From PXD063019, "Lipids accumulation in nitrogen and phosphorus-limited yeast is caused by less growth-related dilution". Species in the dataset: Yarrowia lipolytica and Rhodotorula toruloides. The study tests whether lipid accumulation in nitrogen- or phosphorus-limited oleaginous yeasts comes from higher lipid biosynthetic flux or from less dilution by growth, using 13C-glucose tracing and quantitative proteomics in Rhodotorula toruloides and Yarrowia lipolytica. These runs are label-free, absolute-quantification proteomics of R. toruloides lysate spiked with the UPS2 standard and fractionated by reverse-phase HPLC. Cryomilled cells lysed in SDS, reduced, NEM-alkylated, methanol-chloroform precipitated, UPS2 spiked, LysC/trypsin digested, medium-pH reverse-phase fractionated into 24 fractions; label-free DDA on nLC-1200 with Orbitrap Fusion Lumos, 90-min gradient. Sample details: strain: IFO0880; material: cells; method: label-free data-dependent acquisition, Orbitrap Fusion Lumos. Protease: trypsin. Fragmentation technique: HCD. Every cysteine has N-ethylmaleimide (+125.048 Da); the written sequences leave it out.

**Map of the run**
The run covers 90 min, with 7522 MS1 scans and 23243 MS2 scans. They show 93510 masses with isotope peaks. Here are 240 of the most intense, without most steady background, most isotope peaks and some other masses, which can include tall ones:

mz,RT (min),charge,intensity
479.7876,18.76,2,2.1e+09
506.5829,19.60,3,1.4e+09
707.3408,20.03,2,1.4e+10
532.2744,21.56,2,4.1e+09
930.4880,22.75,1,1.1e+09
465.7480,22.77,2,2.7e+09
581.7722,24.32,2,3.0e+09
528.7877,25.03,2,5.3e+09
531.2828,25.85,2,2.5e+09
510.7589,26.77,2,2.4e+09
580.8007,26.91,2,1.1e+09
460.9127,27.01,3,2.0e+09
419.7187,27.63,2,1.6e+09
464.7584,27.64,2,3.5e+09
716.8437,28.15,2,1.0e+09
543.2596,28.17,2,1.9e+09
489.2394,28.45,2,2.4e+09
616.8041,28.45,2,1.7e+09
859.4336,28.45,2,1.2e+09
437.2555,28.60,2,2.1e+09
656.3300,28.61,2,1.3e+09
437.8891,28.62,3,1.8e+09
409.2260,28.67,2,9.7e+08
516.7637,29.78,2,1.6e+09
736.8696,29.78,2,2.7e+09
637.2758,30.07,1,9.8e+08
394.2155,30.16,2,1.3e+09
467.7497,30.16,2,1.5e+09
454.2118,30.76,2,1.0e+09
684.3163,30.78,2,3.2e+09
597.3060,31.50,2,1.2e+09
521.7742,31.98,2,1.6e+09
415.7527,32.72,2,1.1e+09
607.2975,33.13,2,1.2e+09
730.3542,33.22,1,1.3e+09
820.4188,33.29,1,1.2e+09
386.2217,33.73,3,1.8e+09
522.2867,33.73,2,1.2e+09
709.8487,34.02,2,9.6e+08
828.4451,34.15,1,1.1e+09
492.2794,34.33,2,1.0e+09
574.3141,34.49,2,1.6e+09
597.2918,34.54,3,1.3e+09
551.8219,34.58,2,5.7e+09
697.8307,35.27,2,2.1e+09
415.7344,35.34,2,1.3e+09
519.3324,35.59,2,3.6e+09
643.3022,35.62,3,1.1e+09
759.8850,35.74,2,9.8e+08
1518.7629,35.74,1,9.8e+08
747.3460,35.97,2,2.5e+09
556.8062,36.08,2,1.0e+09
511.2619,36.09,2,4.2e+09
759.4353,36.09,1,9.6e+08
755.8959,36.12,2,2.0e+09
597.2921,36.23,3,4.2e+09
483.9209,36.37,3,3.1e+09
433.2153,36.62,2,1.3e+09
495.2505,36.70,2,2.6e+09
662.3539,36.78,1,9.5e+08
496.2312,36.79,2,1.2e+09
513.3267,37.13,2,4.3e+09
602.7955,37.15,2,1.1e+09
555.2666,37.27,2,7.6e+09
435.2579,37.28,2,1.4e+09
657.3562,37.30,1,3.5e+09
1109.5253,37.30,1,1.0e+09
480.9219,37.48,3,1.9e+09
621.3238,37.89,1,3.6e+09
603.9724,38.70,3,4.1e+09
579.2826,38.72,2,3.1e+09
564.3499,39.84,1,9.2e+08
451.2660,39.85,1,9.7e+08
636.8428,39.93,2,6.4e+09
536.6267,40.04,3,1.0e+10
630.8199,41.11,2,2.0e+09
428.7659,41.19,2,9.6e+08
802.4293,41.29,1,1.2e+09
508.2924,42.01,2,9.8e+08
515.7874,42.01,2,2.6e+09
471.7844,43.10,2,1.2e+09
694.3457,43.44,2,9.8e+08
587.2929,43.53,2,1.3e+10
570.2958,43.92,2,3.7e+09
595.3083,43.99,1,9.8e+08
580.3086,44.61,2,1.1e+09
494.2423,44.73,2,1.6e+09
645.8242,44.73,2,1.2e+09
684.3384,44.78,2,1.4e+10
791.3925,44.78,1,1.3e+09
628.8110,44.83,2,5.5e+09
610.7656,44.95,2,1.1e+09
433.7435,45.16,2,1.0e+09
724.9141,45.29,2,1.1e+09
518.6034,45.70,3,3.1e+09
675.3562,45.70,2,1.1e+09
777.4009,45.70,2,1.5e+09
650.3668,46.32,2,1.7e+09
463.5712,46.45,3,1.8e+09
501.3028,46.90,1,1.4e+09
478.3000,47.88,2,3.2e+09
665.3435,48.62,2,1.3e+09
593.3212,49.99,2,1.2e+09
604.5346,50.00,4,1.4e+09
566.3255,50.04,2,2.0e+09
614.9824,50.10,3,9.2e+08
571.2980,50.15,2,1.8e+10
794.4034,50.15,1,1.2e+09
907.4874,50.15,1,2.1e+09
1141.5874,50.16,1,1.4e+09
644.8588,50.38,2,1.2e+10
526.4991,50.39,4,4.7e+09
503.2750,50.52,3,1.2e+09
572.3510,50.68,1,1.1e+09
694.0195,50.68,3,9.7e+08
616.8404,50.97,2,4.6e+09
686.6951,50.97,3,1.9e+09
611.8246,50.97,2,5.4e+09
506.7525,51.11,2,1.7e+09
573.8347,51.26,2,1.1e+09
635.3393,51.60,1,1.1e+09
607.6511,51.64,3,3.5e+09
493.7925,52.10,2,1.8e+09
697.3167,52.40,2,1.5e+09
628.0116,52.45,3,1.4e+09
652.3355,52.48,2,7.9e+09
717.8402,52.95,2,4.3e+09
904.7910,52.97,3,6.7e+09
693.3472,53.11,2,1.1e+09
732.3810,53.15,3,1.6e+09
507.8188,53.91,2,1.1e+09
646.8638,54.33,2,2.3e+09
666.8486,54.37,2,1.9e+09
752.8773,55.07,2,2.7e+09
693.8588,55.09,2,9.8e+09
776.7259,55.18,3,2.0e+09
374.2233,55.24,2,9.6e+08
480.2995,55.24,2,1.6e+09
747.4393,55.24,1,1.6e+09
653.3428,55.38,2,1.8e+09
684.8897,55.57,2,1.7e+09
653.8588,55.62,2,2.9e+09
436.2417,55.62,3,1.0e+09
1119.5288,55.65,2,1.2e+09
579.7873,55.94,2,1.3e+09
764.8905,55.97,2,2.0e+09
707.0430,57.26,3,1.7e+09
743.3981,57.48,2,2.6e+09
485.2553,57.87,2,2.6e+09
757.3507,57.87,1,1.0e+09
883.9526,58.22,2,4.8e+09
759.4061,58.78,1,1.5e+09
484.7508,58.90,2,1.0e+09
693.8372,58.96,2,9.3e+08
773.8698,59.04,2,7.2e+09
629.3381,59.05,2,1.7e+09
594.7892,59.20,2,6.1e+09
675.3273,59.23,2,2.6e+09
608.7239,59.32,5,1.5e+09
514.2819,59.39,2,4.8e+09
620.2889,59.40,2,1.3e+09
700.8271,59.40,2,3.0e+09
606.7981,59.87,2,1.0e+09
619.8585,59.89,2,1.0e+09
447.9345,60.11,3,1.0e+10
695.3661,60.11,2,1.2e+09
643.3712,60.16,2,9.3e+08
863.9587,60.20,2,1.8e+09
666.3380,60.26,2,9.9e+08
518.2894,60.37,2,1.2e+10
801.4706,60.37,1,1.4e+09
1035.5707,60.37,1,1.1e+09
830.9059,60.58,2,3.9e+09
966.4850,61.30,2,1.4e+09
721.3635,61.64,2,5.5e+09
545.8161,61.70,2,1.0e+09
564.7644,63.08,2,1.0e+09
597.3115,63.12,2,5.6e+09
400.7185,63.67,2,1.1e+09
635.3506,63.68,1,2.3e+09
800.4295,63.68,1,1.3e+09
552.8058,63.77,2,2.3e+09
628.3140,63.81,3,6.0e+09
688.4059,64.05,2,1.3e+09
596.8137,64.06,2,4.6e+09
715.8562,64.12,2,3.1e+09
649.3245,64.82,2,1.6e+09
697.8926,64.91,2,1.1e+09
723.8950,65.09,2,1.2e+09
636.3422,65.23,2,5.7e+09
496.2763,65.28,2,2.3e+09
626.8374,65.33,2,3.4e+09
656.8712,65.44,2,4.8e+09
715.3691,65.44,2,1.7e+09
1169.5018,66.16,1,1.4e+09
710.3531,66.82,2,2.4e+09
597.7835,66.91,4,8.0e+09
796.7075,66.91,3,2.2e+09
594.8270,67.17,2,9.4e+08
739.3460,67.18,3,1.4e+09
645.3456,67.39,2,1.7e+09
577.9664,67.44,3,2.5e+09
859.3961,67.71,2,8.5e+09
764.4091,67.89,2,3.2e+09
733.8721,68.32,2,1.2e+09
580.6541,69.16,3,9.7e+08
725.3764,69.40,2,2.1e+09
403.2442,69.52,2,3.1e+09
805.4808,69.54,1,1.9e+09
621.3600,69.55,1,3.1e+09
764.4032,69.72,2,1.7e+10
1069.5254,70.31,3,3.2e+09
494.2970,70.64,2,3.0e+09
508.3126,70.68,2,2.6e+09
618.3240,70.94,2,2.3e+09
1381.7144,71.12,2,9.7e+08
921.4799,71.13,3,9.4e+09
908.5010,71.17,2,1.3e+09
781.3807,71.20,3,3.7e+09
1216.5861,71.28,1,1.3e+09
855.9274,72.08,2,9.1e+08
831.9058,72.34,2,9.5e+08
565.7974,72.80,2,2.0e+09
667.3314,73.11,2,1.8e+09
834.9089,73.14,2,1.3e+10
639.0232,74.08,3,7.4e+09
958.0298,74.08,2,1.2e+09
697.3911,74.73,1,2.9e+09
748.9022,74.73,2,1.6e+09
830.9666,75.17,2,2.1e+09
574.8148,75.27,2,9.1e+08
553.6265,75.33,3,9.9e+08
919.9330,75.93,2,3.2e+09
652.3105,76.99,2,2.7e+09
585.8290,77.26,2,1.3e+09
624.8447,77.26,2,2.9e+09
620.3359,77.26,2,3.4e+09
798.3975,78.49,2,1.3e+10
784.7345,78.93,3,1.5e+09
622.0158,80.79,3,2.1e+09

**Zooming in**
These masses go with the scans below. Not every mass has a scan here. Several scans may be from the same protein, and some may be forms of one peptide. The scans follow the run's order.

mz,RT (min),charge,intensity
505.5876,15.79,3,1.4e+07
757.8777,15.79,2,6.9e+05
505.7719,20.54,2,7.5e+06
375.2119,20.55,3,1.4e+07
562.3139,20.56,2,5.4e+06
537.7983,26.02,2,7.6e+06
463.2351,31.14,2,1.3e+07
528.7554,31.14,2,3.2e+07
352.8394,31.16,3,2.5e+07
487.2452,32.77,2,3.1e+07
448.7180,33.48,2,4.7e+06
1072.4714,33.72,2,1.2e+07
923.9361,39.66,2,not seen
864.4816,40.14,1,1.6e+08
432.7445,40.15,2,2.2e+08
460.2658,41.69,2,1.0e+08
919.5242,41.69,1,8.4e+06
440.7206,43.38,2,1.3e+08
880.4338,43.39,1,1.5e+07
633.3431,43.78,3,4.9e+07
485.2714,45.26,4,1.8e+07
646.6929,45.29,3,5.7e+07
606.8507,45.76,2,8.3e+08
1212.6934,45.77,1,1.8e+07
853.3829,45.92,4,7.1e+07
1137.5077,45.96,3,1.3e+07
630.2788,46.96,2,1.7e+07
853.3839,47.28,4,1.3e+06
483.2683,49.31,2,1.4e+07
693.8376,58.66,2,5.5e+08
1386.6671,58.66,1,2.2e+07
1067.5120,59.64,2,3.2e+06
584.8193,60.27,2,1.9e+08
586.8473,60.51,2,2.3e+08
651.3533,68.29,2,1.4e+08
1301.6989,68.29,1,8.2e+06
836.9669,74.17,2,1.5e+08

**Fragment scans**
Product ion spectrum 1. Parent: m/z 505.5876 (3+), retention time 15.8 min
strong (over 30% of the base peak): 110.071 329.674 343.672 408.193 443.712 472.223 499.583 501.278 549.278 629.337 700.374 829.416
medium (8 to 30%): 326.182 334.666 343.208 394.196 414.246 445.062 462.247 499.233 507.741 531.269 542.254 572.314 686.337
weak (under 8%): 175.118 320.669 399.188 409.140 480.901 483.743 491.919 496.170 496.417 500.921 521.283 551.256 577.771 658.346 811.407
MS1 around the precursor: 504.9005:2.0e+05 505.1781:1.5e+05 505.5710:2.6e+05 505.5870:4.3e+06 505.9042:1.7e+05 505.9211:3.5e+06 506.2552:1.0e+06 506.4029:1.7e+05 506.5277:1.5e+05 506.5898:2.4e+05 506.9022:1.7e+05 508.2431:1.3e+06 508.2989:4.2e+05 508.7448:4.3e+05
Identified fragments: H immonium 110.071 | y1 175.118 | y3-NH3 326.182 | b6-H2O 2+ 334.666 | y3 343.208 | b6 2+ 343.672 | b7-H2O 2+ 399.188 | b7 2+ 408.193 | y4 414.246 | b8 2+ 443.712 | b4 462.247 | b9 2+ 472.223 | y10 2+ 483.743 | b10-NH3 2+ 499.233 | p-H2O 3+ 499.583 | y5 501.278 | b10 2+ 507.741 | a5 521.283 | b5-H2O 531.269 | b11-H2O 2+ 542.254 | b5 549.278 | b11 2+ 551.256 | y6 572.314 | b12-H2O 2+ 577.771 | y7 629.337 | a6 658.346 | b6 686.337 | y8 700.374 | y9-H2O 811.407 | y9 829.416
Candidate peptides: {"RSFASHEAGASAPAR": "99%"}
From: BY PROTMAP: gi|472586103|gb|EMS23645.1| Frequency clock protein [Rhodosporidium toruloides NP11] gi|647395492|emb|CDR36945.1| RHTO0S02e08900g1_1 [Rhodosporidium toruloides] (FGENESH: predicted gene_1.181, A0A0K3C7A0)

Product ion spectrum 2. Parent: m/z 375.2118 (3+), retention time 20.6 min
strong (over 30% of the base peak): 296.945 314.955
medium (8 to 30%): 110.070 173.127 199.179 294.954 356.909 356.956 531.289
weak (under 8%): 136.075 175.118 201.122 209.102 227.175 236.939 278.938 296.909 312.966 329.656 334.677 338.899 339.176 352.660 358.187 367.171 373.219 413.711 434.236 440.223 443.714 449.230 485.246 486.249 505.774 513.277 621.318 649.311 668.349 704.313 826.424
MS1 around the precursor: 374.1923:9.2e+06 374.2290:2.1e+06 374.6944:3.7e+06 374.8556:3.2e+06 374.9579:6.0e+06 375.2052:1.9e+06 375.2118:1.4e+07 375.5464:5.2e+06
Identified fragments: H immonium 110.070 | y1 175.118 | a2 199.179 | b2 227.175 | y6 2+ 334.677 | int ASAH 367.171 | y8 2+ 413.711 | y4 434.236 | y9-H2O 2+ 440.223 | y9 2+ 449.230 | y10 2+ 505.774 | y5-H2O 513.277 | y5 531.289 | y6 668.349 | y8 826.424
Candidate peptides: {"LLASAHPSTAR": "99%"}
From: Uncharacterized protein (FGENESH: predicted gene_6.373, A0A0K3CGD8)

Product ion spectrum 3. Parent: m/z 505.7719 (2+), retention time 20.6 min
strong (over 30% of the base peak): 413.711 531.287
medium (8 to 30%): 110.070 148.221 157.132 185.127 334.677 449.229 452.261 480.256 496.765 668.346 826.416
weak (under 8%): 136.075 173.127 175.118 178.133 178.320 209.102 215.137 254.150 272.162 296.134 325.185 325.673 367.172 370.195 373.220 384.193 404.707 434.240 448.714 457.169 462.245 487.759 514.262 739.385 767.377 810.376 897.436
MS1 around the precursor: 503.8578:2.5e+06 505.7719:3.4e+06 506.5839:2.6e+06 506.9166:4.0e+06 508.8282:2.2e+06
Relative to scan 2, the neutral mass is about 113.08 Da lighter. The two peak together, so the shorter may have broken off the longer in the ion source. The peaks in common include that scan's y1, y5, y6, y6 2+, y8, y8 2+ and y9 2+.
Identified fragments: H immonium 110.070 | a2 157.132 | y1 175.118 | b2 185.127 | int AH 209.102 | b3-H2O 254.150 | b3 272.162 | int SAH 296.134 | b4-H2O 325.185 | y6-H2O 2+ 325.673 | y6 2+ 334.677 | int ASAH 367.172 | y7 2+ 370.195 | y8-H2O 2+ 404.707 | y8 2+ 413.711 | y9 2+ 449.229 | a5 452.261 | b5-H2O 462.245 | b5 480.256 | p-H2O 2+ 496.765 | y5-NH3 514.262 | y5 531.287 | y6 668.346 | y7 739.385 | y8 826.416
Candidate peptides: {"LASAHPSTAR": "99%"}
From: Uncharacterized protein (FGENESH: predicted gene_6.373, A0A0K3CGD8)

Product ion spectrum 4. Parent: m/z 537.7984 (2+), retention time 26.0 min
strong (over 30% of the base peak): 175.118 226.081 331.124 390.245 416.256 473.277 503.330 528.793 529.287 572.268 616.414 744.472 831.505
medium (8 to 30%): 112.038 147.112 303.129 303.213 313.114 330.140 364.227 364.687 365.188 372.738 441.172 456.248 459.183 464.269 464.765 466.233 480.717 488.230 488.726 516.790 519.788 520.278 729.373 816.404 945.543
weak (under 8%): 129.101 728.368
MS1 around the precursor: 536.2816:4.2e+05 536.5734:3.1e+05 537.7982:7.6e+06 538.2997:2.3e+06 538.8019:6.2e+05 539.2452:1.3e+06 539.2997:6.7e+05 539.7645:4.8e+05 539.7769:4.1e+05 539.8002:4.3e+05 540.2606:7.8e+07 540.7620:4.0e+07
Identified fragments: y1 175.118 | b2-H2O 226.081 | a3 303.129 | y2 303.213 | b3-H2O 313.114 | int NSQ 330.140 | b3 331.124 | y6-NH3 2+ 364.227 | y6 2+ 372.738 | y3 390.245 | y7 2+ 416.256 | b4-H2O 441.172 | b4 459.183 | y8-H2O 2+ 464.269 | y8-NH3 2+ 464.765 | y8 2+ 473.277 | y4 503.330 | p-H2O 2+ 528.793 | p-NH3 2+ 529.287 | b5 572.268 | y5 616.414 | y6 744.472 | y7 831.505 | y8 945.543
Candidate peptides: {"(+42.01)-SNSQLISKR": "99%"}
From: 40S ribosomal protein S3 (Rt10032_c19g6211, A0A511KRP3)

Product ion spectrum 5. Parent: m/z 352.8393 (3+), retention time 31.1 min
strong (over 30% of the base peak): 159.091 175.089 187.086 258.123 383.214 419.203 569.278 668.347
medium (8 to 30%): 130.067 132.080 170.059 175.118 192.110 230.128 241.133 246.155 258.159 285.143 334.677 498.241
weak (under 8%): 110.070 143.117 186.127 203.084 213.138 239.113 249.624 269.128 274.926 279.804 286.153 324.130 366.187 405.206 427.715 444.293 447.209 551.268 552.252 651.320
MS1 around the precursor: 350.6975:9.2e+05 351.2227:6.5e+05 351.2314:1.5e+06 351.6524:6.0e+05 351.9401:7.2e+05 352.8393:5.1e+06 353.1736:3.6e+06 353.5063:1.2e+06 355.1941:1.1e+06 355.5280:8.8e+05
Identified fragments: H immonium 110.070 | W immonium 159.091 | a2 175.089 | y1 175.118 | y3 2+ 192.110 | b2 203.084 | int AW-CO 230.128 | y2 246.155 | y4 2+ 249.624 | int AW 258.123 | int WV-CO 258.159 | y5 2+ 285.143 | int WV 286.153 | int ADH 324.130 | y6 2+ 334.677 | y3-NH3 366.187 | y3 383.214 | y7-NH3 2+ 419.203 | y7 2+ 427.715 | y4 498.241 | y5-H2O 551.268 | y5-NH3 552.252 | y5 569.278 | y6-NH3 651.320 | y6 668.347
Candidate peptides: {"MAWVADHAR": "99%"}
From: NAD-specific glutamate dehydrogenase (FGENESH: predicted gene_11.148, A0A0K3CRL7)

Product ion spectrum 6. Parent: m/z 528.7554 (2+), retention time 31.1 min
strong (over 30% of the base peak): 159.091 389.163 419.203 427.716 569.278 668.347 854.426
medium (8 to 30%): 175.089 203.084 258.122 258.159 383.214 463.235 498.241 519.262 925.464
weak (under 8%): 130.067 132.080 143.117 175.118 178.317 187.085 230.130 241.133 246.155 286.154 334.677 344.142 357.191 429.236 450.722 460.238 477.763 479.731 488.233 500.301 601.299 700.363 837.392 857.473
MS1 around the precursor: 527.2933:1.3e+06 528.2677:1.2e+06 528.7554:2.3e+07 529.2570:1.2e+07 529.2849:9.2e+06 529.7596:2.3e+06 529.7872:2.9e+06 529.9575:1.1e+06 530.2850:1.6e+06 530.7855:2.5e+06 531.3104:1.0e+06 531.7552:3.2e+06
The same neutral mass as scan 5, in a different charge state and at about the same time. Recurring here: that scan's y1, y2, y3, y4, y5, y6, y6 2+ and y7 2+.
Identified fragments: W immonium 159.091 | a2 175.089 | y1 175.118 | b2 203.084 | int AW-CO 230.130 | y2 246.155 | int AW 258.122 | int WV-CO 258.159 | int WV 286.154 | y6 2+ 334.677 | int AWV 357.191 | y3 383.214 | b3 389.163 | y7-NH3 2+ 419.203 | y7 2+ 427.716 | a4 460.238 | y8 2+ 463.235 | b4 488.233 | y4 498.241 | y5 569.278 | y6 668.347 | y7-NH3 837.392 | y7 854.426 | y8 925.464
Candidate peptides: {"MAWVADHAR": "99%"}
From: NAD-specific glutamate dehydrogenase (FGENESH: predicted gene_11.148, A0A0K3CRL7)

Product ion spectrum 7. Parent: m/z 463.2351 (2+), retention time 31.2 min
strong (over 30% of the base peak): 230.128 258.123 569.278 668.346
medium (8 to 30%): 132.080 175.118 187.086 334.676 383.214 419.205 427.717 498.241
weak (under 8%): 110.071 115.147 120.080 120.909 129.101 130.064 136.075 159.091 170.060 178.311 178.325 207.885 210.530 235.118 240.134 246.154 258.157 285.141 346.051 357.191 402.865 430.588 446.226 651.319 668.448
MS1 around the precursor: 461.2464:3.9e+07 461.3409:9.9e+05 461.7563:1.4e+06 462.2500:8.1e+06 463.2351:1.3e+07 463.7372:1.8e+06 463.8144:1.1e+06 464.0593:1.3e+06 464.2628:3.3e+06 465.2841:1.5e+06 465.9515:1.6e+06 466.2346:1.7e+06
Relative to scan 5, this peptide measures about 131.04 Da lighter. The two peak together, so the shorter may have broken off the longer in the ion source. Shared peaks include that scan's y2, y3, y4, y5, y5 2+, y6, y6 2+ and y7 2+.
Identified fragments: H immonium 110.071 | W immonium 159.091 | y1 175.118 | a2 230.128 | y2 246.154 | b2 258.123 | y5 2+ 285.141 | y6 2+ 334.676 | b3 357.191 | y3 383.214 | y7-NH3 2+ 419.205 | y7 2+ 427.717 | y4 498.241 | y5 569.278 | y6-NH3 651.319 | y6 668.346
Candidate peptides: {"AWVADHAR": "99%"}
From: NAD-specific glutamate dehydrogenase (FGENESH: predicted gene_11.148, A0A0K3CRL7)

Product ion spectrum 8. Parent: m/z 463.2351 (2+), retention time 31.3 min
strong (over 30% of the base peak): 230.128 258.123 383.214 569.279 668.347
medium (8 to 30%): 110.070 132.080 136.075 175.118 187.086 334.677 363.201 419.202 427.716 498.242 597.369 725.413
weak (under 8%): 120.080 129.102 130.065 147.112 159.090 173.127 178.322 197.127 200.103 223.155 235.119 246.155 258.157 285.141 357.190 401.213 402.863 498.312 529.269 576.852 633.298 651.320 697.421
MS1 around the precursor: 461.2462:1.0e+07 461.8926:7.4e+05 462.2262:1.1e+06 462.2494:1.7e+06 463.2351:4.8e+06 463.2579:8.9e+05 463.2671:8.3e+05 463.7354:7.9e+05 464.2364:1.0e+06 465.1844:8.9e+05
Same precursor as scan 7 and at about the same time. Recurring here: that scan's y2, y3, y4, y5, y5 2+, y6, y6 2+ and y7 2+.
Identified fragments: H immonium 110.070 | W immonium 159.090 | y1 175.118 | a2 230.128 | y2 246.155 | b2 258.123 | y5 2+ 285.141 | y6 2+ 334.677 | b3 357.190 | y3 383.214 | y7-NH3 2+ 419.202 | y7 2+ 427.716 | y4 498.242 | y5 569.279 | y6-NH3 651.320 | y6 668.347
Candidate peptides: {"AWVADHAR": "99%"}
From: NAD-specific glutamate dehydrogenase (FGENESH: predicted gene_11.148, A0A0K3CRL7)

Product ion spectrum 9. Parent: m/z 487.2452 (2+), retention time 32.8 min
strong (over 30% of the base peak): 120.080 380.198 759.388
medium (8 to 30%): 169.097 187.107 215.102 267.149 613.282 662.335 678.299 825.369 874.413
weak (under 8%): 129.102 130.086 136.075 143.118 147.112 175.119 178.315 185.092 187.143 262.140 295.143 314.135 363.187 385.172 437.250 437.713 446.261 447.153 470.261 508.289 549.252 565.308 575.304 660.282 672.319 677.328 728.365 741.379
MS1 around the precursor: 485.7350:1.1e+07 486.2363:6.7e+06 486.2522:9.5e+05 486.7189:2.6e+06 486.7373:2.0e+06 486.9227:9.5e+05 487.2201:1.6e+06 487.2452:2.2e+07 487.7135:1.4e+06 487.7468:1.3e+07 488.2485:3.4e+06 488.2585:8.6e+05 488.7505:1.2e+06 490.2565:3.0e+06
Identified fragments: y1-H2O 129.102 | y1-NH3 130.086 | y1 147.112 | int PS 185.092 | a2 187.107 | b2 215.102 | y2 262.140 | int PSE 314.135 | y7 2+ 380.198 | int PSEA 385.172 | y8 2+ 437.713 | y4 446.261 | y5 575.304 | int PSEALD 613.282 | y6 662.335 | y7-H2O 741.379 | y7 759.388 | y8 874.413
Candidate peptides: {"VDPSEALDK": "99%"}
From: Catabolic 3-dehydroquinase (FGENESH: predicted gene_13.120, A0A0K3CLA3)

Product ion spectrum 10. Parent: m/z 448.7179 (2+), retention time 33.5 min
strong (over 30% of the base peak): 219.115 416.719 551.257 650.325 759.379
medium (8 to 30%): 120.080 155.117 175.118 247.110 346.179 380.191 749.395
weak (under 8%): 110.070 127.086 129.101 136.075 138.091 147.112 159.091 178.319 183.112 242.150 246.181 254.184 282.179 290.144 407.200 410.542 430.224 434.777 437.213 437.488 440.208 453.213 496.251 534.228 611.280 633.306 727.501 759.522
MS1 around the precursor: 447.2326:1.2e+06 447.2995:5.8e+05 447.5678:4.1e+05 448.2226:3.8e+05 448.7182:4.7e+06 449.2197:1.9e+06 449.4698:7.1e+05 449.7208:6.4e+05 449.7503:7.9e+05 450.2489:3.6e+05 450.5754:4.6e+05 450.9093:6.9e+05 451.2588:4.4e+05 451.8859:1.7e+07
Identified fragments: F immonium 120.080 | y1 175.118 | b2-CH4SO 183.112 | a2 219.115 | b2 247.110 | b3-CH4SO 282.179 | y2 290.144 | b3 346.179 | p-CH4SO 2+ 416.719 | y3 437.213 | p-NH3 2+ 440.208 | y4-NH3 534.228 | y4 551.257 | y5 650.325 | y6 749.395
Candidate peptides: {"M(+15.99)VVNFDR": "99%"}
From: NAD-specific glutamate dehydrogenase (FGENESH: predicted gene_11.148, A0A0K3CRL7)

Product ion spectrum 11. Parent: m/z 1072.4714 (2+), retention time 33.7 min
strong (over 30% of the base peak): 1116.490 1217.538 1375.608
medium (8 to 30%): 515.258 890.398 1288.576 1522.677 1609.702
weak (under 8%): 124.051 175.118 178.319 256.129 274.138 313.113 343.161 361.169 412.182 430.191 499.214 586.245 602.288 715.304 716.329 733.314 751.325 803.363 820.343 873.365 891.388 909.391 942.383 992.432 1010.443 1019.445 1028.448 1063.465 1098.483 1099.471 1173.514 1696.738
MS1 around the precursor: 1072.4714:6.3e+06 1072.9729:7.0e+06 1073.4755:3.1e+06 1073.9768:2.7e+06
Identified fragments: y1 175.118 | b3-H2O 256.129 | b3 274.138 | b4-H2O 343.161 | b4 361.169 | b5-H2O 430.191 | y4 515.258 | y5 602.288 | y6 716.329 | b8-H2O 751.325 | y7 803.363 | y8-NH3 873.365 | y8 890.398 | b10-H2O 909.391 | b11-H2O 1010.443 | y9 1019.445 | b11 1028.448 | p-H2O 2+ 1063.465 | y10-H2O 1098.483 | y10-NH3 1099.471 | y10 1116.490 | y11 1217.538 | y12 1288.576 | y13 1375.608 | y14 1522.677 | y15 1609.702 | y16 1696.738
Candidate peptides: {"SSVSSSSFSATPESSNSPQDR": "99%"}
From: BY PROTMAP: gi|472585155|gb|EMS22721.1| PSP1 family protein [Rhodosporidium toruloides NP11] gi|647400079|emb|CDR45184.1| RHTO0S10e06326g1_1 [Rhodosporidium toruloides] (FGENESH: predicted gene_6.141, A0A0K3CEL0)

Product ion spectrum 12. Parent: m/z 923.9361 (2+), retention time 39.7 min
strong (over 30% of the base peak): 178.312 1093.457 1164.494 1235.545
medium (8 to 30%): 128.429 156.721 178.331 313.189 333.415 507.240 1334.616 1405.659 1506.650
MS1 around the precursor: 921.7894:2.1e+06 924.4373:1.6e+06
Identified fragments: int AVAA 313.189 | y5 507.240 | y11 1093.457 | y12 1164.494 | y13 1235.545 | y14 1334.616 | y15 1405.659
Candidate peptides: {"GSPVTAVAAPTSADDGSTDK": "90%"}
From: START domain-containing protein (AAT19DRAFT_12206, A0A2T0AFL1)

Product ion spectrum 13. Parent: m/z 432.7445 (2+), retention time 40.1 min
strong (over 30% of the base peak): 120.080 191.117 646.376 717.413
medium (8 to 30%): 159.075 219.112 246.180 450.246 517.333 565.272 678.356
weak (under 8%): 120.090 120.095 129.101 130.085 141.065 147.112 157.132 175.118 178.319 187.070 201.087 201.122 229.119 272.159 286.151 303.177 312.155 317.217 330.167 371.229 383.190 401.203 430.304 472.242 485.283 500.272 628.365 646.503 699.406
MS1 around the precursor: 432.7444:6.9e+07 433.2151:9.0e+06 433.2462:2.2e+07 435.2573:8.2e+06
Identified fragments: F immonium 120.080 | y1-H2O 129.101 | y1-NH3 130.085 | y1 147.112 | a2 191.117 | int AE 201.087 | int SL 201.122 | b2 219.112 | y2 246.180 | int SLA 272.159 | int ESL-H2O 312.155 | y3 317.217 | int ESL 330.167 | int SLAV 371.229 | int AESL 401.203 | y4 430.304 | y5 517.333 | y6-H2O 628.365 | y6 646.376 | y7-H2O 699.406 | y7 717.413
Candidate peptides: {"FAESLAVK": "99%"}
From: NAD(P)-binding domain-containing protein (FGENESH: predicted gene_3.93, A0A0K3CF23)

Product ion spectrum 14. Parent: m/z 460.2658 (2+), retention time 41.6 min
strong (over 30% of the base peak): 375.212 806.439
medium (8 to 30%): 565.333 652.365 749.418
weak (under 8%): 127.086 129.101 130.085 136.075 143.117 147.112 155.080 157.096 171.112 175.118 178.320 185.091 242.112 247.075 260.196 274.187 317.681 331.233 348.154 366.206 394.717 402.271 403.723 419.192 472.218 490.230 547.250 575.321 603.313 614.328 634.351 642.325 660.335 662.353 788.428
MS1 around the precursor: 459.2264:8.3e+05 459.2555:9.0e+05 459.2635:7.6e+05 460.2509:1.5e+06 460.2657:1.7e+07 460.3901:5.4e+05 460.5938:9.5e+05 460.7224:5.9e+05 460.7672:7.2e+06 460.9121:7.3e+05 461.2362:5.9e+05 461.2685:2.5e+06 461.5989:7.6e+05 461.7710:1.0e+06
Identified fragments: int GP-CO 127.086 | y1-H2O 129.101 | y1-NH3 130.085 | Y immonium 136.075 | a2 143.117 | y1 147.112 | int GP 155.080 | int PS-CO 157.096 | b2 171.112 | int PS 185.091 | int GPS 242.112 | y2 260.196 | y6-H2O 2+ 317.681 | y3 331.233 | int PSY 348.154 | y7-H2O 2+ 366.206 | y7 2+ 375.212 | y8-H2O 2+ 394.717 | y4 402.271 | y8 2+ 403.723 | int PSYA 419.192 | int PSYAA 490.230 | y5 565.333 | int PSYAAL 603.313 | y6-H2O 634.351 | b7-H2O 642.325 | y6 652.365 | b7 660.335 | y7 749.418 | y8-H2O 788.428 | y8 806.439
Candidate peptides: {"LGPSYAALK": "99%"}
From: NAD-specific glutamate dehydrogenase (FGENESH: predicted gene_11.148, A0A0K3CRL7)

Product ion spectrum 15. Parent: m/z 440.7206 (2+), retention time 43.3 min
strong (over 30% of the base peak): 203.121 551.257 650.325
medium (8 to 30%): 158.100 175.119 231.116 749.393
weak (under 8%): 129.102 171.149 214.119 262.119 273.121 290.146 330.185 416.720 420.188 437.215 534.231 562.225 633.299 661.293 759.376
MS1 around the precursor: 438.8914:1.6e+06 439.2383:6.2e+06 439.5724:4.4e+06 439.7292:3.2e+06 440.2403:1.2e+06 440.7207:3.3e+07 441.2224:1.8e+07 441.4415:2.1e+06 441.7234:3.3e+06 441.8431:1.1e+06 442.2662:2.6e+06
Relative to scan 10, this peptide measures about 15.99 Da lighter. Recurring here: scan 10's y1, y2, y3, y4, y5 and y6. Moved by the same mass: that scan's b2 to 231.116, b3 to 330.185.
Identified fragments: y1 175.119 | a2 203.121 | int VN 214.119 | b2 231.116 | int NF 262.119 | y2-NH3 273.121 | y2 290.146 | b3 330.185 | y3-NH3 420.188 | y3 437.215 | y4-NH3 534.231 | y4 551.257 | y5-NH3 633.299 | y5 650.325 | y6 749.393
Candidate peptides: {"MVVNFDR": "99%"}
From: NAD-specific glutamate dehydrogenase (FGENESH: predicted gene_11.148, A0A0K3CRL7)

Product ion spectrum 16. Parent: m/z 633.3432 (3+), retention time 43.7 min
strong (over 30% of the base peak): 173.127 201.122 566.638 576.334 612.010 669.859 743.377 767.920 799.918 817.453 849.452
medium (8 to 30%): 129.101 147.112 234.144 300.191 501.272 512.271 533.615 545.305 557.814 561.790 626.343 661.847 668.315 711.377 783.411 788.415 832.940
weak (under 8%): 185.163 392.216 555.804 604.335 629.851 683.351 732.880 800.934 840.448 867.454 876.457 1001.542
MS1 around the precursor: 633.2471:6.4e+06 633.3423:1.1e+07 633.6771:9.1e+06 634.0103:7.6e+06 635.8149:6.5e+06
Identified fragments: -
Candidate peptides: unidentified

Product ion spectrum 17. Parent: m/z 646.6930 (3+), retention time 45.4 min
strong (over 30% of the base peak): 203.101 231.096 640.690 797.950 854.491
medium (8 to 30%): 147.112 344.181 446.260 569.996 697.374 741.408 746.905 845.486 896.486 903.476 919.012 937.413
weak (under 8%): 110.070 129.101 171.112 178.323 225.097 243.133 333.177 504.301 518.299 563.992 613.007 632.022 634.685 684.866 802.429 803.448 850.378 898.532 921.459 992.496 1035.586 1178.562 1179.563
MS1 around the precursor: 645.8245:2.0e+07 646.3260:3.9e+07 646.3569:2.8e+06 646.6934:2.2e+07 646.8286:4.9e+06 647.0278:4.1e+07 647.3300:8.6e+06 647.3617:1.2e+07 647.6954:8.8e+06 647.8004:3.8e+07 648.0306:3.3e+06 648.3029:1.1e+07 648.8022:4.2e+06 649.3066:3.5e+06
Identified fragments: H immonium 110.070 | y1-H2O 129.101 | y1 147.112 | int LG 171.112 | a2 203.101 | b2 231.096 | int EI 243.133 | y3 333.177 | b3 344.181 | y4 446.260 | b9 2+ 518.299 | y15 3+ 569.996 | y16 3+ 613.007 | p-H2O 3+ 640.690 | y12 2+ 684.866 | b12 2+ 697.374 | y13 2+ 741.408 | b13 2+ 746.905 | y14 2+ 797.950 | y7 802.429 | b14 2+ 803.448 | y15-H2O 2+ 845.486 | y15 2+ 854.491 | b16 2+ 896.486 | b8 898.532 | y8 903.476 | y16 2+ 919.012 | b9 1035.586
Candidate peptides: {"TEIIIRATHTQEVLGEK": "99%"}
From: 40S ribosomal protein S3 (Rt10032_c19g6211, A0A511KRP3)

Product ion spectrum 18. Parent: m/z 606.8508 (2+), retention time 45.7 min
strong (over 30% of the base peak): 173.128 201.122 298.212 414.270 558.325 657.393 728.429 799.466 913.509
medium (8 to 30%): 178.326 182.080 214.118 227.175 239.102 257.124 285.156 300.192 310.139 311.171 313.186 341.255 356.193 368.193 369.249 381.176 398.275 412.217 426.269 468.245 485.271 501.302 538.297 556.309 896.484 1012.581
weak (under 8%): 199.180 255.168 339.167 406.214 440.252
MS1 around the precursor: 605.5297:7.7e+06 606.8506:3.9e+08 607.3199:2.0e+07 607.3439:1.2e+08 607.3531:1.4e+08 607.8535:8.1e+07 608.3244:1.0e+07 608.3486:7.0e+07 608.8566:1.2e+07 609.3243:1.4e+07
Identified fragments: a2 173.128 | b2 201.122 | int VN 214.118 | int NAA 257.124 | int VNA 285.156 | b3 300.192 | int VNAA 356.193 | y4 414.270 | b5-NH3 468.245 | b5 485.271 | y5 501.302 | b6-H2O 538.297 | b6 556.309 | y6 558.325 | y7 657.393 | y8 728.429 | y9 799.466 | b10 896.484 | y10 913.509 | y11 1012.581
Candidate peptides: {"SLVNAAVGSPAVK": "99%"}
From: NAD(P)-binding domain-containing protein (FGENESH: predicted gene_3.93, A0A0K3CF23)

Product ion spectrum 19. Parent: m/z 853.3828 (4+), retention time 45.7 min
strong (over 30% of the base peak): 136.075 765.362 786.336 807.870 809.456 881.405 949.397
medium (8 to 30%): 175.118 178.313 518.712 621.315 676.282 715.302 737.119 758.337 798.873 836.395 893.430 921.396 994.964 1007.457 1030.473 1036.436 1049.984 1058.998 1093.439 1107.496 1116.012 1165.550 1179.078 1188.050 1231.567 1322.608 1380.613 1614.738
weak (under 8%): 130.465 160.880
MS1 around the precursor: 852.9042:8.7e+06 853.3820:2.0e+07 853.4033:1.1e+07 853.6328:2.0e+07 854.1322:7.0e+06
Identified fragments: Y immonium 136.075 | y1 175.118 | b10 2+ 518.712 | y6 621.315 | b14 2+ 676.282 | b7 715.302 | a8 758.337 | y8 765.362 | b8 786.336 | y17-H2O 2+ 798.873 | y17 2+ 807.870 | y9 836.395 | y18 2+ 881.405 | y10 893.430 | b9 949.397 | y20 2+ 994.964 | y11 1007.457 | y21 2+ 1030.473 | b10 1036.436 | y22-H2O 2+ 1049.984 | y22 2+ 1058.998 | b11 1093.439 | y23-NH3 2+ 1107.496 | y23 2+ 1116.012 | y13 1165.550 | y25 2+ 1188.050 | y26 2+ 1231.567 | y15 1380.613 | y17 1614.738
Candidate peptides: {"REDEGGAAYSGSNGANLFPHSQSANGAGSGGFGQR": "99%"}
From: Eukaryotic translation initiation factor 2A (FGENESH: predicted gene_2.535, A0A0K3CAE2)

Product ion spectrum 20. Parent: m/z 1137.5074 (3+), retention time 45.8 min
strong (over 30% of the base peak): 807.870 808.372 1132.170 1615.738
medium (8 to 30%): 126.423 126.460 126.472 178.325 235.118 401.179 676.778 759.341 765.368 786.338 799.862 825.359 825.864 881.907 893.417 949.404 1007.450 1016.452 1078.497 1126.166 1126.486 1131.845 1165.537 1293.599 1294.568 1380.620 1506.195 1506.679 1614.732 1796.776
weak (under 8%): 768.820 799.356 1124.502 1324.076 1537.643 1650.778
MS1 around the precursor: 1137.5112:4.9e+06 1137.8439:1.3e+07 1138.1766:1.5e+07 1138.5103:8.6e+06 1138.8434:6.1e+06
The same neutral mass as scan 19, at another charge and at about the same time. Shared peaks include that scan's b9, y8, y10, y11, y13, y15, y17 and y17 2+.
Identified fragments: int PH 235.118 | b3 401.179 | y16 2+ 759.341 | y8 765.368 | b16 2+ 768.820 | b8 786.338 | y17-NH3 2+ 799.356 | y17-NH3 2+ M+1 799.862 | y17 2+ 807.870 | y17 2+ M+1 808.372 | b17 2+ 825.359 | b17 2+ M+1 825.864 | y10 893.417 | b9 949.404 | y11 1007.450 | y12 1078.497 | p-NH3 3+ 1131.845 | y13 1165.537 | y14 1293.599 | y15 1380.620 | y17 1614.732 | y17 M+1 1615.738 | b18 1796.776
Candidate peptides: {"REDEGGAAYSGSNGANLFPHSQSANGAGSGGFGQR": "90%"}
From: Eukaryotic translation initiation factor 2A (FGENESH: predicted gene_2.535, A0A0K3CAE2)

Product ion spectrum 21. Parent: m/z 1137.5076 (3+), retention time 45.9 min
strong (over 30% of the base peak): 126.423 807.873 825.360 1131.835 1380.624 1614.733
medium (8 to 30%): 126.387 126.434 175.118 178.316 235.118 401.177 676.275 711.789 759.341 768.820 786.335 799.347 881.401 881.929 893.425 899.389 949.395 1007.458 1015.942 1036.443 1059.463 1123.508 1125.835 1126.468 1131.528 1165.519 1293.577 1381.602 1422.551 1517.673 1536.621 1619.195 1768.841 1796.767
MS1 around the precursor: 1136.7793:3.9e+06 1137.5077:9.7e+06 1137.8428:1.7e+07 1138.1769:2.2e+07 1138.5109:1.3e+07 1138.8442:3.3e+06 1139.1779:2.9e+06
Same precursor as scan 20 and at about the same time. Recurring here: scan 20's y10, y11, y13, y14, y15, y16 2+, y17 and y17 2+.
Identified fragments: y1 175.118 | int PH 235.118 | b3 401.177 | b14 2+ 676.275 | b15 2+ 711.789 | y16 2+ 759.341 | b16 2+ 768.820 | b8 786.335 | y17-NH3 2+ 799.347 | y17 2+ 807.873 | b17 2+ 825.360 | y18 2+ 881.401 | y10 893.425 | b9 949.395 | y11 1007.458 | b20 2+ 1015.942 | b10 1036.443 | b21 2+ 1059.463 | b22 2+ 1123.508 | p-NH3 3+ 1131.835 | y13 1165.519 | y14 1293.577 | y15 1380.624 | y16 1517.673 | b16 1536.621 | y17 1614.733 | y34-NH3 2+ 1619.195 | b18 1796.767
Candidate peptides: {"REDEGGAAYSGSNGANLFPHSQSANGAGSGGFGQR": "90%"}
From: Eukaryotic translation initiation factor 2A (FGENESH: predicted gene_2.535, A0A0K3CAE2)

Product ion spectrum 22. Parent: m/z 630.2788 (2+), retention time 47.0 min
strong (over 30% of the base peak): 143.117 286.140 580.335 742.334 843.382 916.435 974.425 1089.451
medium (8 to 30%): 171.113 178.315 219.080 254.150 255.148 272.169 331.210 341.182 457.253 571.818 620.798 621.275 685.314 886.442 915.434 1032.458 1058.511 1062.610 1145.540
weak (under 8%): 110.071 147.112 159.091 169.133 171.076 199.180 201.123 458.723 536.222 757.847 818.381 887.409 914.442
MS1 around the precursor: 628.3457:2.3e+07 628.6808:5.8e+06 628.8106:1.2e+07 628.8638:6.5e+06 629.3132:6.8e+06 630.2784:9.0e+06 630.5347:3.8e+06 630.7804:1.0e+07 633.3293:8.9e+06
Identified fragments: a2 143.117 | b2 171.113 | y2-NH3 255.148 | y2 272.169 | b3 286.140 | y4 457.253 | y9-H2O 2+ 536.222 | p-H2O 2+ 621.275 | y5 685.314 | y6 742.334 | y7 843.382 | y8 974.425 | y9 1089.451
Candidate peptides: {"GLDMTGCGQPR": "99%"}
From: BY PROTMAP: gi|472585369|gb|EMS22923.1| Bromodomain-containing protein [Rhodosporidium toruloides NP11] gi|647399521|emb|CDR44368.1| RHTO0S09e03158g1_1 [Rhodosporidium toruloides] (FGENESH: predicted gene_11.214, A0A0K3CMC7)

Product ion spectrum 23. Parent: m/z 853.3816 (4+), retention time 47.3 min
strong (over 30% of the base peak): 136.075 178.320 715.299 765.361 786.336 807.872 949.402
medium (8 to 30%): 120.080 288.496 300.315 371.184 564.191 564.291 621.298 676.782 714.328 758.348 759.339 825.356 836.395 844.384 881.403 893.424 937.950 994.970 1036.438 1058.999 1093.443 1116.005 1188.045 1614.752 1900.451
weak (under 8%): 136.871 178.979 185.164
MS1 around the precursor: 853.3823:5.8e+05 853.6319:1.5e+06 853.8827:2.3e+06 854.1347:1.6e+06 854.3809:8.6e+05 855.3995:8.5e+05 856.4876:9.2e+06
Same neutral mass as scan 20, at another charge. The peaks in common include scan 20's b8, b9, b17 2+, y8, y10, y16 2+, y17 and y17 2+.
Identified fragments: F immonium 120.080 | Y immonium 136.075 | y5 564.291 | y6 621.298 | b7 715.299 | y16 2+ 759.339 | y8 765.361 | b8 786.336 | y17 2+ 807.872 | b17 2+ 825.356 | y9 836.395 | y18 2+ 881.403 | y10 893.424 | y19 2+ 937.950 | b9 949.402 | y20 2+ 994.970 | b10 1036.438 | y22 2+ 1058.999 | b11 1093.443 | y23 2+ 1116.005 | y25 2+ 1188.045 | y17 1614.752
Candidate peptides: {"REDEGGAAYSGSNGANLFPHSQSANGAGSGGFGQR": "99%"}
From: Eukaryotic translation initiation factor 2A (FGENESH: predicted gene_2.535, A0A0K3CAE2)

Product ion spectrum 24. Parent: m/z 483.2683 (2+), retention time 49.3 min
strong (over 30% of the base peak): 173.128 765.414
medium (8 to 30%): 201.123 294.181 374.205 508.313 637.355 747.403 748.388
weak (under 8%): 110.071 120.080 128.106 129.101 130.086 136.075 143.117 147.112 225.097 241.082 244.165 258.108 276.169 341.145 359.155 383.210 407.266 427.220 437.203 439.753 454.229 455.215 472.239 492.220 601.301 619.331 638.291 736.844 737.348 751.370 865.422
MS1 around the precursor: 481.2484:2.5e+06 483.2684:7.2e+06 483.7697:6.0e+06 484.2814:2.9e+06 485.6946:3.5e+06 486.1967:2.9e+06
Identified fragments: F immonium 120.080 | y1-H2O 129.101 | y1-NH3 130.086 | y1 147.112 | a2 173.128 | b2 201.123 | int QE 258.108 | y2-H2O 276.169 | y2 294.181 | int QET-H2O 341.145 | int QET 359.155 | y6-H2O 2+ 374.205 | y6 2+ 383.210 | y3 407.266 | y7 2+ 439.753 | int IQET 472.239 | y4 508.313 | y5 637.355 | y6-H2O 747.403 | y6-NH3 748.388 | y6 765.414
Candidate peptides: {"SIQETIFK": "99%"}
From: NAD-specific glutamate dehydrogenase (FGENESH: predicted gene_11.148, A0A0K3CRL7)

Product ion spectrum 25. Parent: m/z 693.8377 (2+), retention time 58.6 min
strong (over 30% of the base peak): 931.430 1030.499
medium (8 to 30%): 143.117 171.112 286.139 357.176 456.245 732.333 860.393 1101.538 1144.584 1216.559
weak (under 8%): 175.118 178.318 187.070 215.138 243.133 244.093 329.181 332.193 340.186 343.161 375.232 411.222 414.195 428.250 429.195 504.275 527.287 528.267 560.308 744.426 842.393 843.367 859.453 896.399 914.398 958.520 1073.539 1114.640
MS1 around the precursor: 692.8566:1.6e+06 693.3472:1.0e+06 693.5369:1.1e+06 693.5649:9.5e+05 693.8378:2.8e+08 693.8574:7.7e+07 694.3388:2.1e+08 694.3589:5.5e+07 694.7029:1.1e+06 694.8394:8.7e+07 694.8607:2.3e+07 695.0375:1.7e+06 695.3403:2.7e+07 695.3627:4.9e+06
Identified fragments: a2 143.117 | b2 171.112 | y1 175.118 | int DA 187.070 | b3 286.139 | a4 329.181 | b4 357.176 | y3 375.232 | a5 428.250 | b5 456.245 | y4 504.275 | b6 527.287 | y5 732.333 | y6-H2O 842.393 | y6-NH3 843.367 | y6 860.393 | y7-NH3 914.398 | y7 931.430 | y8 1030.499 | y9 1101.538 | y10 1216.559
Candidate peptides: {"GLDAVAQCESLR": "99%"}
From: 40S ribosomal protein S3 (Rt10032_c19g6211, A0A511KRP3)
Likely also present: LEADVDALEVANK/2 at m/z 693.86, with b2 243.133 | y3 332.193 | b4 429.195 | b5 528.267 | y7 744.426 | y8 859.453 | y9 958.520 | y10 1073.539 | y11 1144.584

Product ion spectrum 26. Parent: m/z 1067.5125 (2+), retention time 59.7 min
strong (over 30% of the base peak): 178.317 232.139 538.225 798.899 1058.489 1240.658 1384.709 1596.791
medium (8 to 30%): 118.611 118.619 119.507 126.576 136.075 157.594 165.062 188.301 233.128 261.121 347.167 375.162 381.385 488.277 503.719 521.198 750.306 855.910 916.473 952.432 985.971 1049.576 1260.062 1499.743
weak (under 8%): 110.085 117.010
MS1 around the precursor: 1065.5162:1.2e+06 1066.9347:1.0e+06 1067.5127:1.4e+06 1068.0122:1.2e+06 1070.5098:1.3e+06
Identified fragments: -
Candidate peptides: none found

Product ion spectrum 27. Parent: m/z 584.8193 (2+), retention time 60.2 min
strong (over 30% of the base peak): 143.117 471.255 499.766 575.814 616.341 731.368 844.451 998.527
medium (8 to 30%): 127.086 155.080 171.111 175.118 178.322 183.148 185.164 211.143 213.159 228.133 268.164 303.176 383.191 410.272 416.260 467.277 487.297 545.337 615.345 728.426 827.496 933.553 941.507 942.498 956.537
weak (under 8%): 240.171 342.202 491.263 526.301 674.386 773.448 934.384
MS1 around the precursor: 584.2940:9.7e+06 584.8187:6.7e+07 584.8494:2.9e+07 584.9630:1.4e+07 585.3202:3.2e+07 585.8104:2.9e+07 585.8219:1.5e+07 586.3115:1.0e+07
Identified fragments: int GP-CO 127.086 | a2 143.117 | int GP 155.080 | b2 171.111 | y1 175.118 | int PL-CO 183.148 | int PL 211.143 | b3 228.133 | int LGP 268.164 | y2 303.176 | int GPLD 383.191 | y3 416.260 | y8 2+ 471.255 | y4 487.297 | y9 2+ 499.766 | p-H2O 2+ 575.814 | y5 616.341 | y6 731.368 | y7 844.451 | y8 941.507 | y9 998.527
Candidate peptides: {"GLGPLDEALQR": "99%"}
From: Uncharacterized protein (FGENESH: predicted gene_6.373, A0A0K3CGD8)
Likely also present: VIEVLGSINPK/2 at m/z 584.85, with b2 213.159 | b3 342.202 | y6 615.345 | y7 728.426 | y8 827.496 | y9 956.537

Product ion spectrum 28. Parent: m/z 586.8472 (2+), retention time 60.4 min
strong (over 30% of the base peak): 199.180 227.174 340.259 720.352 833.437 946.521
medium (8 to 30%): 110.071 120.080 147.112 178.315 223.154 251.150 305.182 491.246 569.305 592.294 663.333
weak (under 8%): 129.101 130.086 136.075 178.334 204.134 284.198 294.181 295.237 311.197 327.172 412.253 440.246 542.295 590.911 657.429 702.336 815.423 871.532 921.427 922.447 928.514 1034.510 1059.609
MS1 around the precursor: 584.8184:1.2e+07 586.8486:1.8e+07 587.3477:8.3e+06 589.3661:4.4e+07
Identified fragments: y1-H2O 129.101 | y1-NH3 130.086 | y1 147.112 | a2 199.180 | y2 204.134 | b2 227.174 | int LLG 284.198 | y3 305.182 | b3 340.259 | y5 491.246 | y6 592.294 | y7 663.333 | y8-H2O 702.336 | y8 720.352 | y9-H2O 815.423 | y9 833.437 | y10-H2O 928.514 | y10 946.521 | y11 1059.609
Candidate peptides: {"LLLLGATGETGK": "99%"}
From: NAD(P)-binding domain-containing protein (FGENESH: predicted gene_3.93, A0A0K3CF23)

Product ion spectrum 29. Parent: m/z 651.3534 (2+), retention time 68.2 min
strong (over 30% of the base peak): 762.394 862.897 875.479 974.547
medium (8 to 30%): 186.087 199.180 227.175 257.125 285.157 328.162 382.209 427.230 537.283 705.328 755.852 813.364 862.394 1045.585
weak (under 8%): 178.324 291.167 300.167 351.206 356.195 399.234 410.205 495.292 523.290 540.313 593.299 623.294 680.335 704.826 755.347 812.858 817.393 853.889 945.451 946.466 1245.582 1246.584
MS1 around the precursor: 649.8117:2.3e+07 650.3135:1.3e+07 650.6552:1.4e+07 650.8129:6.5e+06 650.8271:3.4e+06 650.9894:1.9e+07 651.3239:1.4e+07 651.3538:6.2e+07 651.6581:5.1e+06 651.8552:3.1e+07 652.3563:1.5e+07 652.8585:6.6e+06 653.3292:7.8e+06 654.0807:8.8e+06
Identified fragments: int AN 186.087 | b3 257.125 | int NAV 285.157 | a4 300.167 | b4 328.162 | y3 351.206 | int ANAV 356.195 | a5 399.234 | b5-NH3 410.205 | b5 427.230 | y9 2+ 523.290 | y4 537.283 | b6 540.313 | y6 762.394 | y7 875.479 | y8 974.547 | y9 1045.585
Candidate peptides: {"AANAVLPQWGFK": "99%"}
From: Dolichyl-phosphate-mannose--protein mannosyltransferase (RHTO0S_02e14356g, A0A061AIL4)
Likely also present: IIVDTYGGWGAHGGGAFSGK/3 at m/z 650.65, with b2 227.175 | y3 291.167 | y8 680.335 | y9 817.393 | y11 945.451 | y14 1245.582

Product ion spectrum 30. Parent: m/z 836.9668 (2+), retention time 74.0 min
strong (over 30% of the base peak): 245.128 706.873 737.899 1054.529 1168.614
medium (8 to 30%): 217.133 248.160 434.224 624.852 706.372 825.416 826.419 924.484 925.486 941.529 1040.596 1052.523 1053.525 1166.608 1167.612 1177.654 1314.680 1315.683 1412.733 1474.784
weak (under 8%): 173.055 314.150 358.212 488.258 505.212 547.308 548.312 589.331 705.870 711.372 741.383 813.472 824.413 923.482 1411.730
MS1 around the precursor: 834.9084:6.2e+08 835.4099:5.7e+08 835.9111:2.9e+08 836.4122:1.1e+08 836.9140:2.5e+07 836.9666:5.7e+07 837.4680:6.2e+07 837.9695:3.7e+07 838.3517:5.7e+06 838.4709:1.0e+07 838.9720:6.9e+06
Identified fragments: -
Candidate peptides: unidentified

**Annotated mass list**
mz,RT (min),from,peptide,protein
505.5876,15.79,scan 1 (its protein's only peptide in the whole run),RSFASHEAGASAPAR,BY PROTMAP: gi|472586103|gb|EMS23645.1| Frequency clock protein [Rhodosporidium toruloides NP11] gi|647395492|emb|CDR36945.1| RHTO0S02e08900g1_1 [Rhodosporidium toruloides] (A0A0K3C7A0) (rests on one peptide)
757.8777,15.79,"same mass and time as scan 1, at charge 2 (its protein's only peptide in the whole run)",RSFASHEAGASAPAR,BY PROTMAP: gi|472586103|gb|EMS23645.1| Frequency clock protein [Rhodosporidium toruloides NP11] gi|647395492|emb|CDR36945.1| RHTO0S02e08900g1_1 [Rhodosporidium toruloides] (A0A0K3C7A0) (rests on one peptide)
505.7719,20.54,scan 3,LASAHPSTAR,Uncharacterized protein (A0A0K3CGD8)
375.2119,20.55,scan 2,LLASAHPSTAR,Uncharacterized protein (A0A0K3CGD8)
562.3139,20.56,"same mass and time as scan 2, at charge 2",LLASAHPSTAR,Uncharacterized protein (A0A0K3CGD8)
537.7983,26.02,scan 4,(+42.01)-SNSQLISKR,40S ribosomal protein S3 (A0A511KRP3)
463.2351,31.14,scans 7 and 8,AWVADHAR,NAD-specific glutamate dehydrogenase (A0A0K3CRL7)
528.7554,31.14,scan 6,MAWVADHAR,NAD-specific glutamate dehydrogenase (A0A0K3CRL7)
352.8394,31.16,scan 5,MAWVADHAR,NAD-specific glutamate dehydrogenase (A0A0K3CRL7)
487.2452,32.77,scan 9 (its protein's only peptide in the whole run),VDPSEALDK,Catabolic 3-dehydroquinase (A0A0K3CLA3) (rests on one peptide)
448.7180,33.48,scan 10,M(+15.99)VVNFDR,NAD-specific glutamate dehydrogenase (A0A0K3CRL7)
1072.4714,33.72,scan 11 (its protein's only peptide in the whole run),SSVSSSSFSATPESSNSPQDR,BY PROTMAP: gi|472585155|gb|EMS22721.1| PSP1 family protein [Rhodosporidium toruloides NP11] gi|647400079|emb|CDR45184.1| RHTO0S10e06326g1_1 [Rhodosporidium toruloides] (A0A0K3CEL0) (rests on one peptide)
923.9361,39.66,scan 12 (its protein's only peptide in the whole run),GSPVTAVAAPTSADDGSTDK,START domain-containing protein (A0A2T0AFL1) (rests on one peptide)
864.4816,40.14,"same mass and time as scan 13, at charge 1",FAESLAVK,NAD(P)-binding domain-containing protein (A0A0K3CF23)
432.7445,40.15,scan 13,FAESLAVK,NAD(P)-binding domain-containing protein (A0A0K3CF23)
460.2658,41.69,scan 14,LGPSYAALK,NAD-specific glutamate dehydrogenase (A0A0K3CRL7)
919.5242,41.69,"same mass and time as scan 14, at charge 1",LGPSYAALK,NAD-specific glutamate dehydrogenase (A0A0K3CRL7)
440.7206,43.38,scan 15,MVVNFDR,NAD-specific glutamate dehydrogenase (A0A0K3CRL7)
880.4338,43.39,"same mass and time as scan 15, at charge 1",MVVNFDR,NAD-specific glutamate dehydrogenase (A0A0K3CRL7)
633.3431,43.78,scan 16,unknown,-
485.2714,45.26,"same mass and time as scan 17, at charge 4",TEIIIRATHTQEVLGEK,40S ribosomal protein S3 (A0A511KRP3)
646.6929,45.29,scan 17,TEIIIRATHTQEVLGEK,40S ribosomal protein S3 (A0A511KRP3)
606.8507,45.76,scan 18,SLVNAAVGSPAVK,NAD(P)-binding domain-containing protein (A0A0K3CF23)
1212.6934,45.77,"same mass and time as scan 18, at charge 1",SLVNAAVGSPAVK,NAD(P)-binding domain-containing protein (A0A0K3CF23)
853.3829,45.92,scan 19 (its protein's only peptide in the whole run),REDEGGAAYSGSNGANLFPHSQSANGAGSGGFGQR,Eukaryotic translation initiation factor 2A (A0A0K3CAE2) (rests on one peptide)
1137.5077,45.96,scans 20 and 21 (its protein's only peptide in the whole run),REDEGGAAYSGSNGANLFPHSQSANGAGSGGFGQR,Eukaryotic translation initiation factor 2A (A0A0K3CAE2) (rests on one peptide)
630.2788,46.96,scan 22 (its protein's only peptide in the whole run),GLDMTGCGQPR,BY PROTMAP: gi|472585369|gb|EMS22923.1| Bromodomain-containing protein [Rhodosporidium toruloides NP11] gi|647399521|emb|CDR44368.1| RHTO0S09e03158g1_1 [Rhodosporidium toruloides] (A0A0K3CMC7) (rests on one peptide)
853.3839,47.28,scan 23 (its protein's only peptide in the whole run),REDEGGAAYSGSNGANLFPHSQSANGAGSGGFGQR,Eukaryotic translation initiation factor 2A (A0A0K3CAE2) (rests on one peptide)
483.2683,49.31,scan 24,SIQETIFK,NAD-specific glutamate dehydrogenase (A0A0K3CRL7)
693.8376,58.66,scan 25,GLDAVAQCESLR,40S ribosomal protein S3 (A0A511KRP3)
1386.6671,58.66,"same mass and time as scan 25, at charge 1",GLDAVAQCESLR,40S ribosomal protein S3 (A0A511KRP3)
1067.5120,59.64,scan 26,unknown,-
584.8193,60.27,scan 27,GLGPLDEALQR,Uncharacterized protein (A0A0K3CGD8)
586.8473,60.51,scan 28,LLLLGATGETGK,NAD(P)-binding domain-containing protein (A0A0K3CF23)
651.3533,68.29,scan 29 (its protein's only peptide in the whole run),AANAVLPQWGFK,Dolichyl-phosphate-mannose--protein mannosyltransferase (A0A061AIL4) (rests on one peptide)
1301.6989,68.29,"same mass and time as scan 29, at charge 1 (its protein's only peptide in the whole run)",AANAVLPQWGFK,Dolichyl-phosphate-mannose--protein mannosyltransferase (A0A061AIL4) (rests on one peptide)
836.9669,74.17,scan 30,unknown,-

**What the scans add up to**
- Scans 2, 3 and 27: 3 peptides of Uncharacterized protein (FGENESH: predicted gene_6.373, A0A0K3CGD8). These scans cover residues 262-272 and 323-333 of its 403 residues.
- Scans 4, 17 and 25: 3 peptides of 40S ribosomal protein S3 (Rt10032_c19g6211, A0A511KRP3). These scans cover residues 2-10, 48-64 and 97-108 of its 264 residues.
- Scans 5, 6, 7, 8, 10, 14, 15 and 24: 5 peptides of NAD-specific glutamate dehydrogenase (FGENESH: predicted gene_11.148, A0A0K3CRL7). These scans cover residues 375-383, 651-659, 765-771 and 919-926 of its 1043 residues.
- Scans 13, 18 and 28: 3 peptides of NAD(P)-binding domain-containing protein (FGENESH: predicted gene_3.93, A0A0K3CF23). These scans cover residues 7-18, 180-187 and 209-221 of its 251 residues.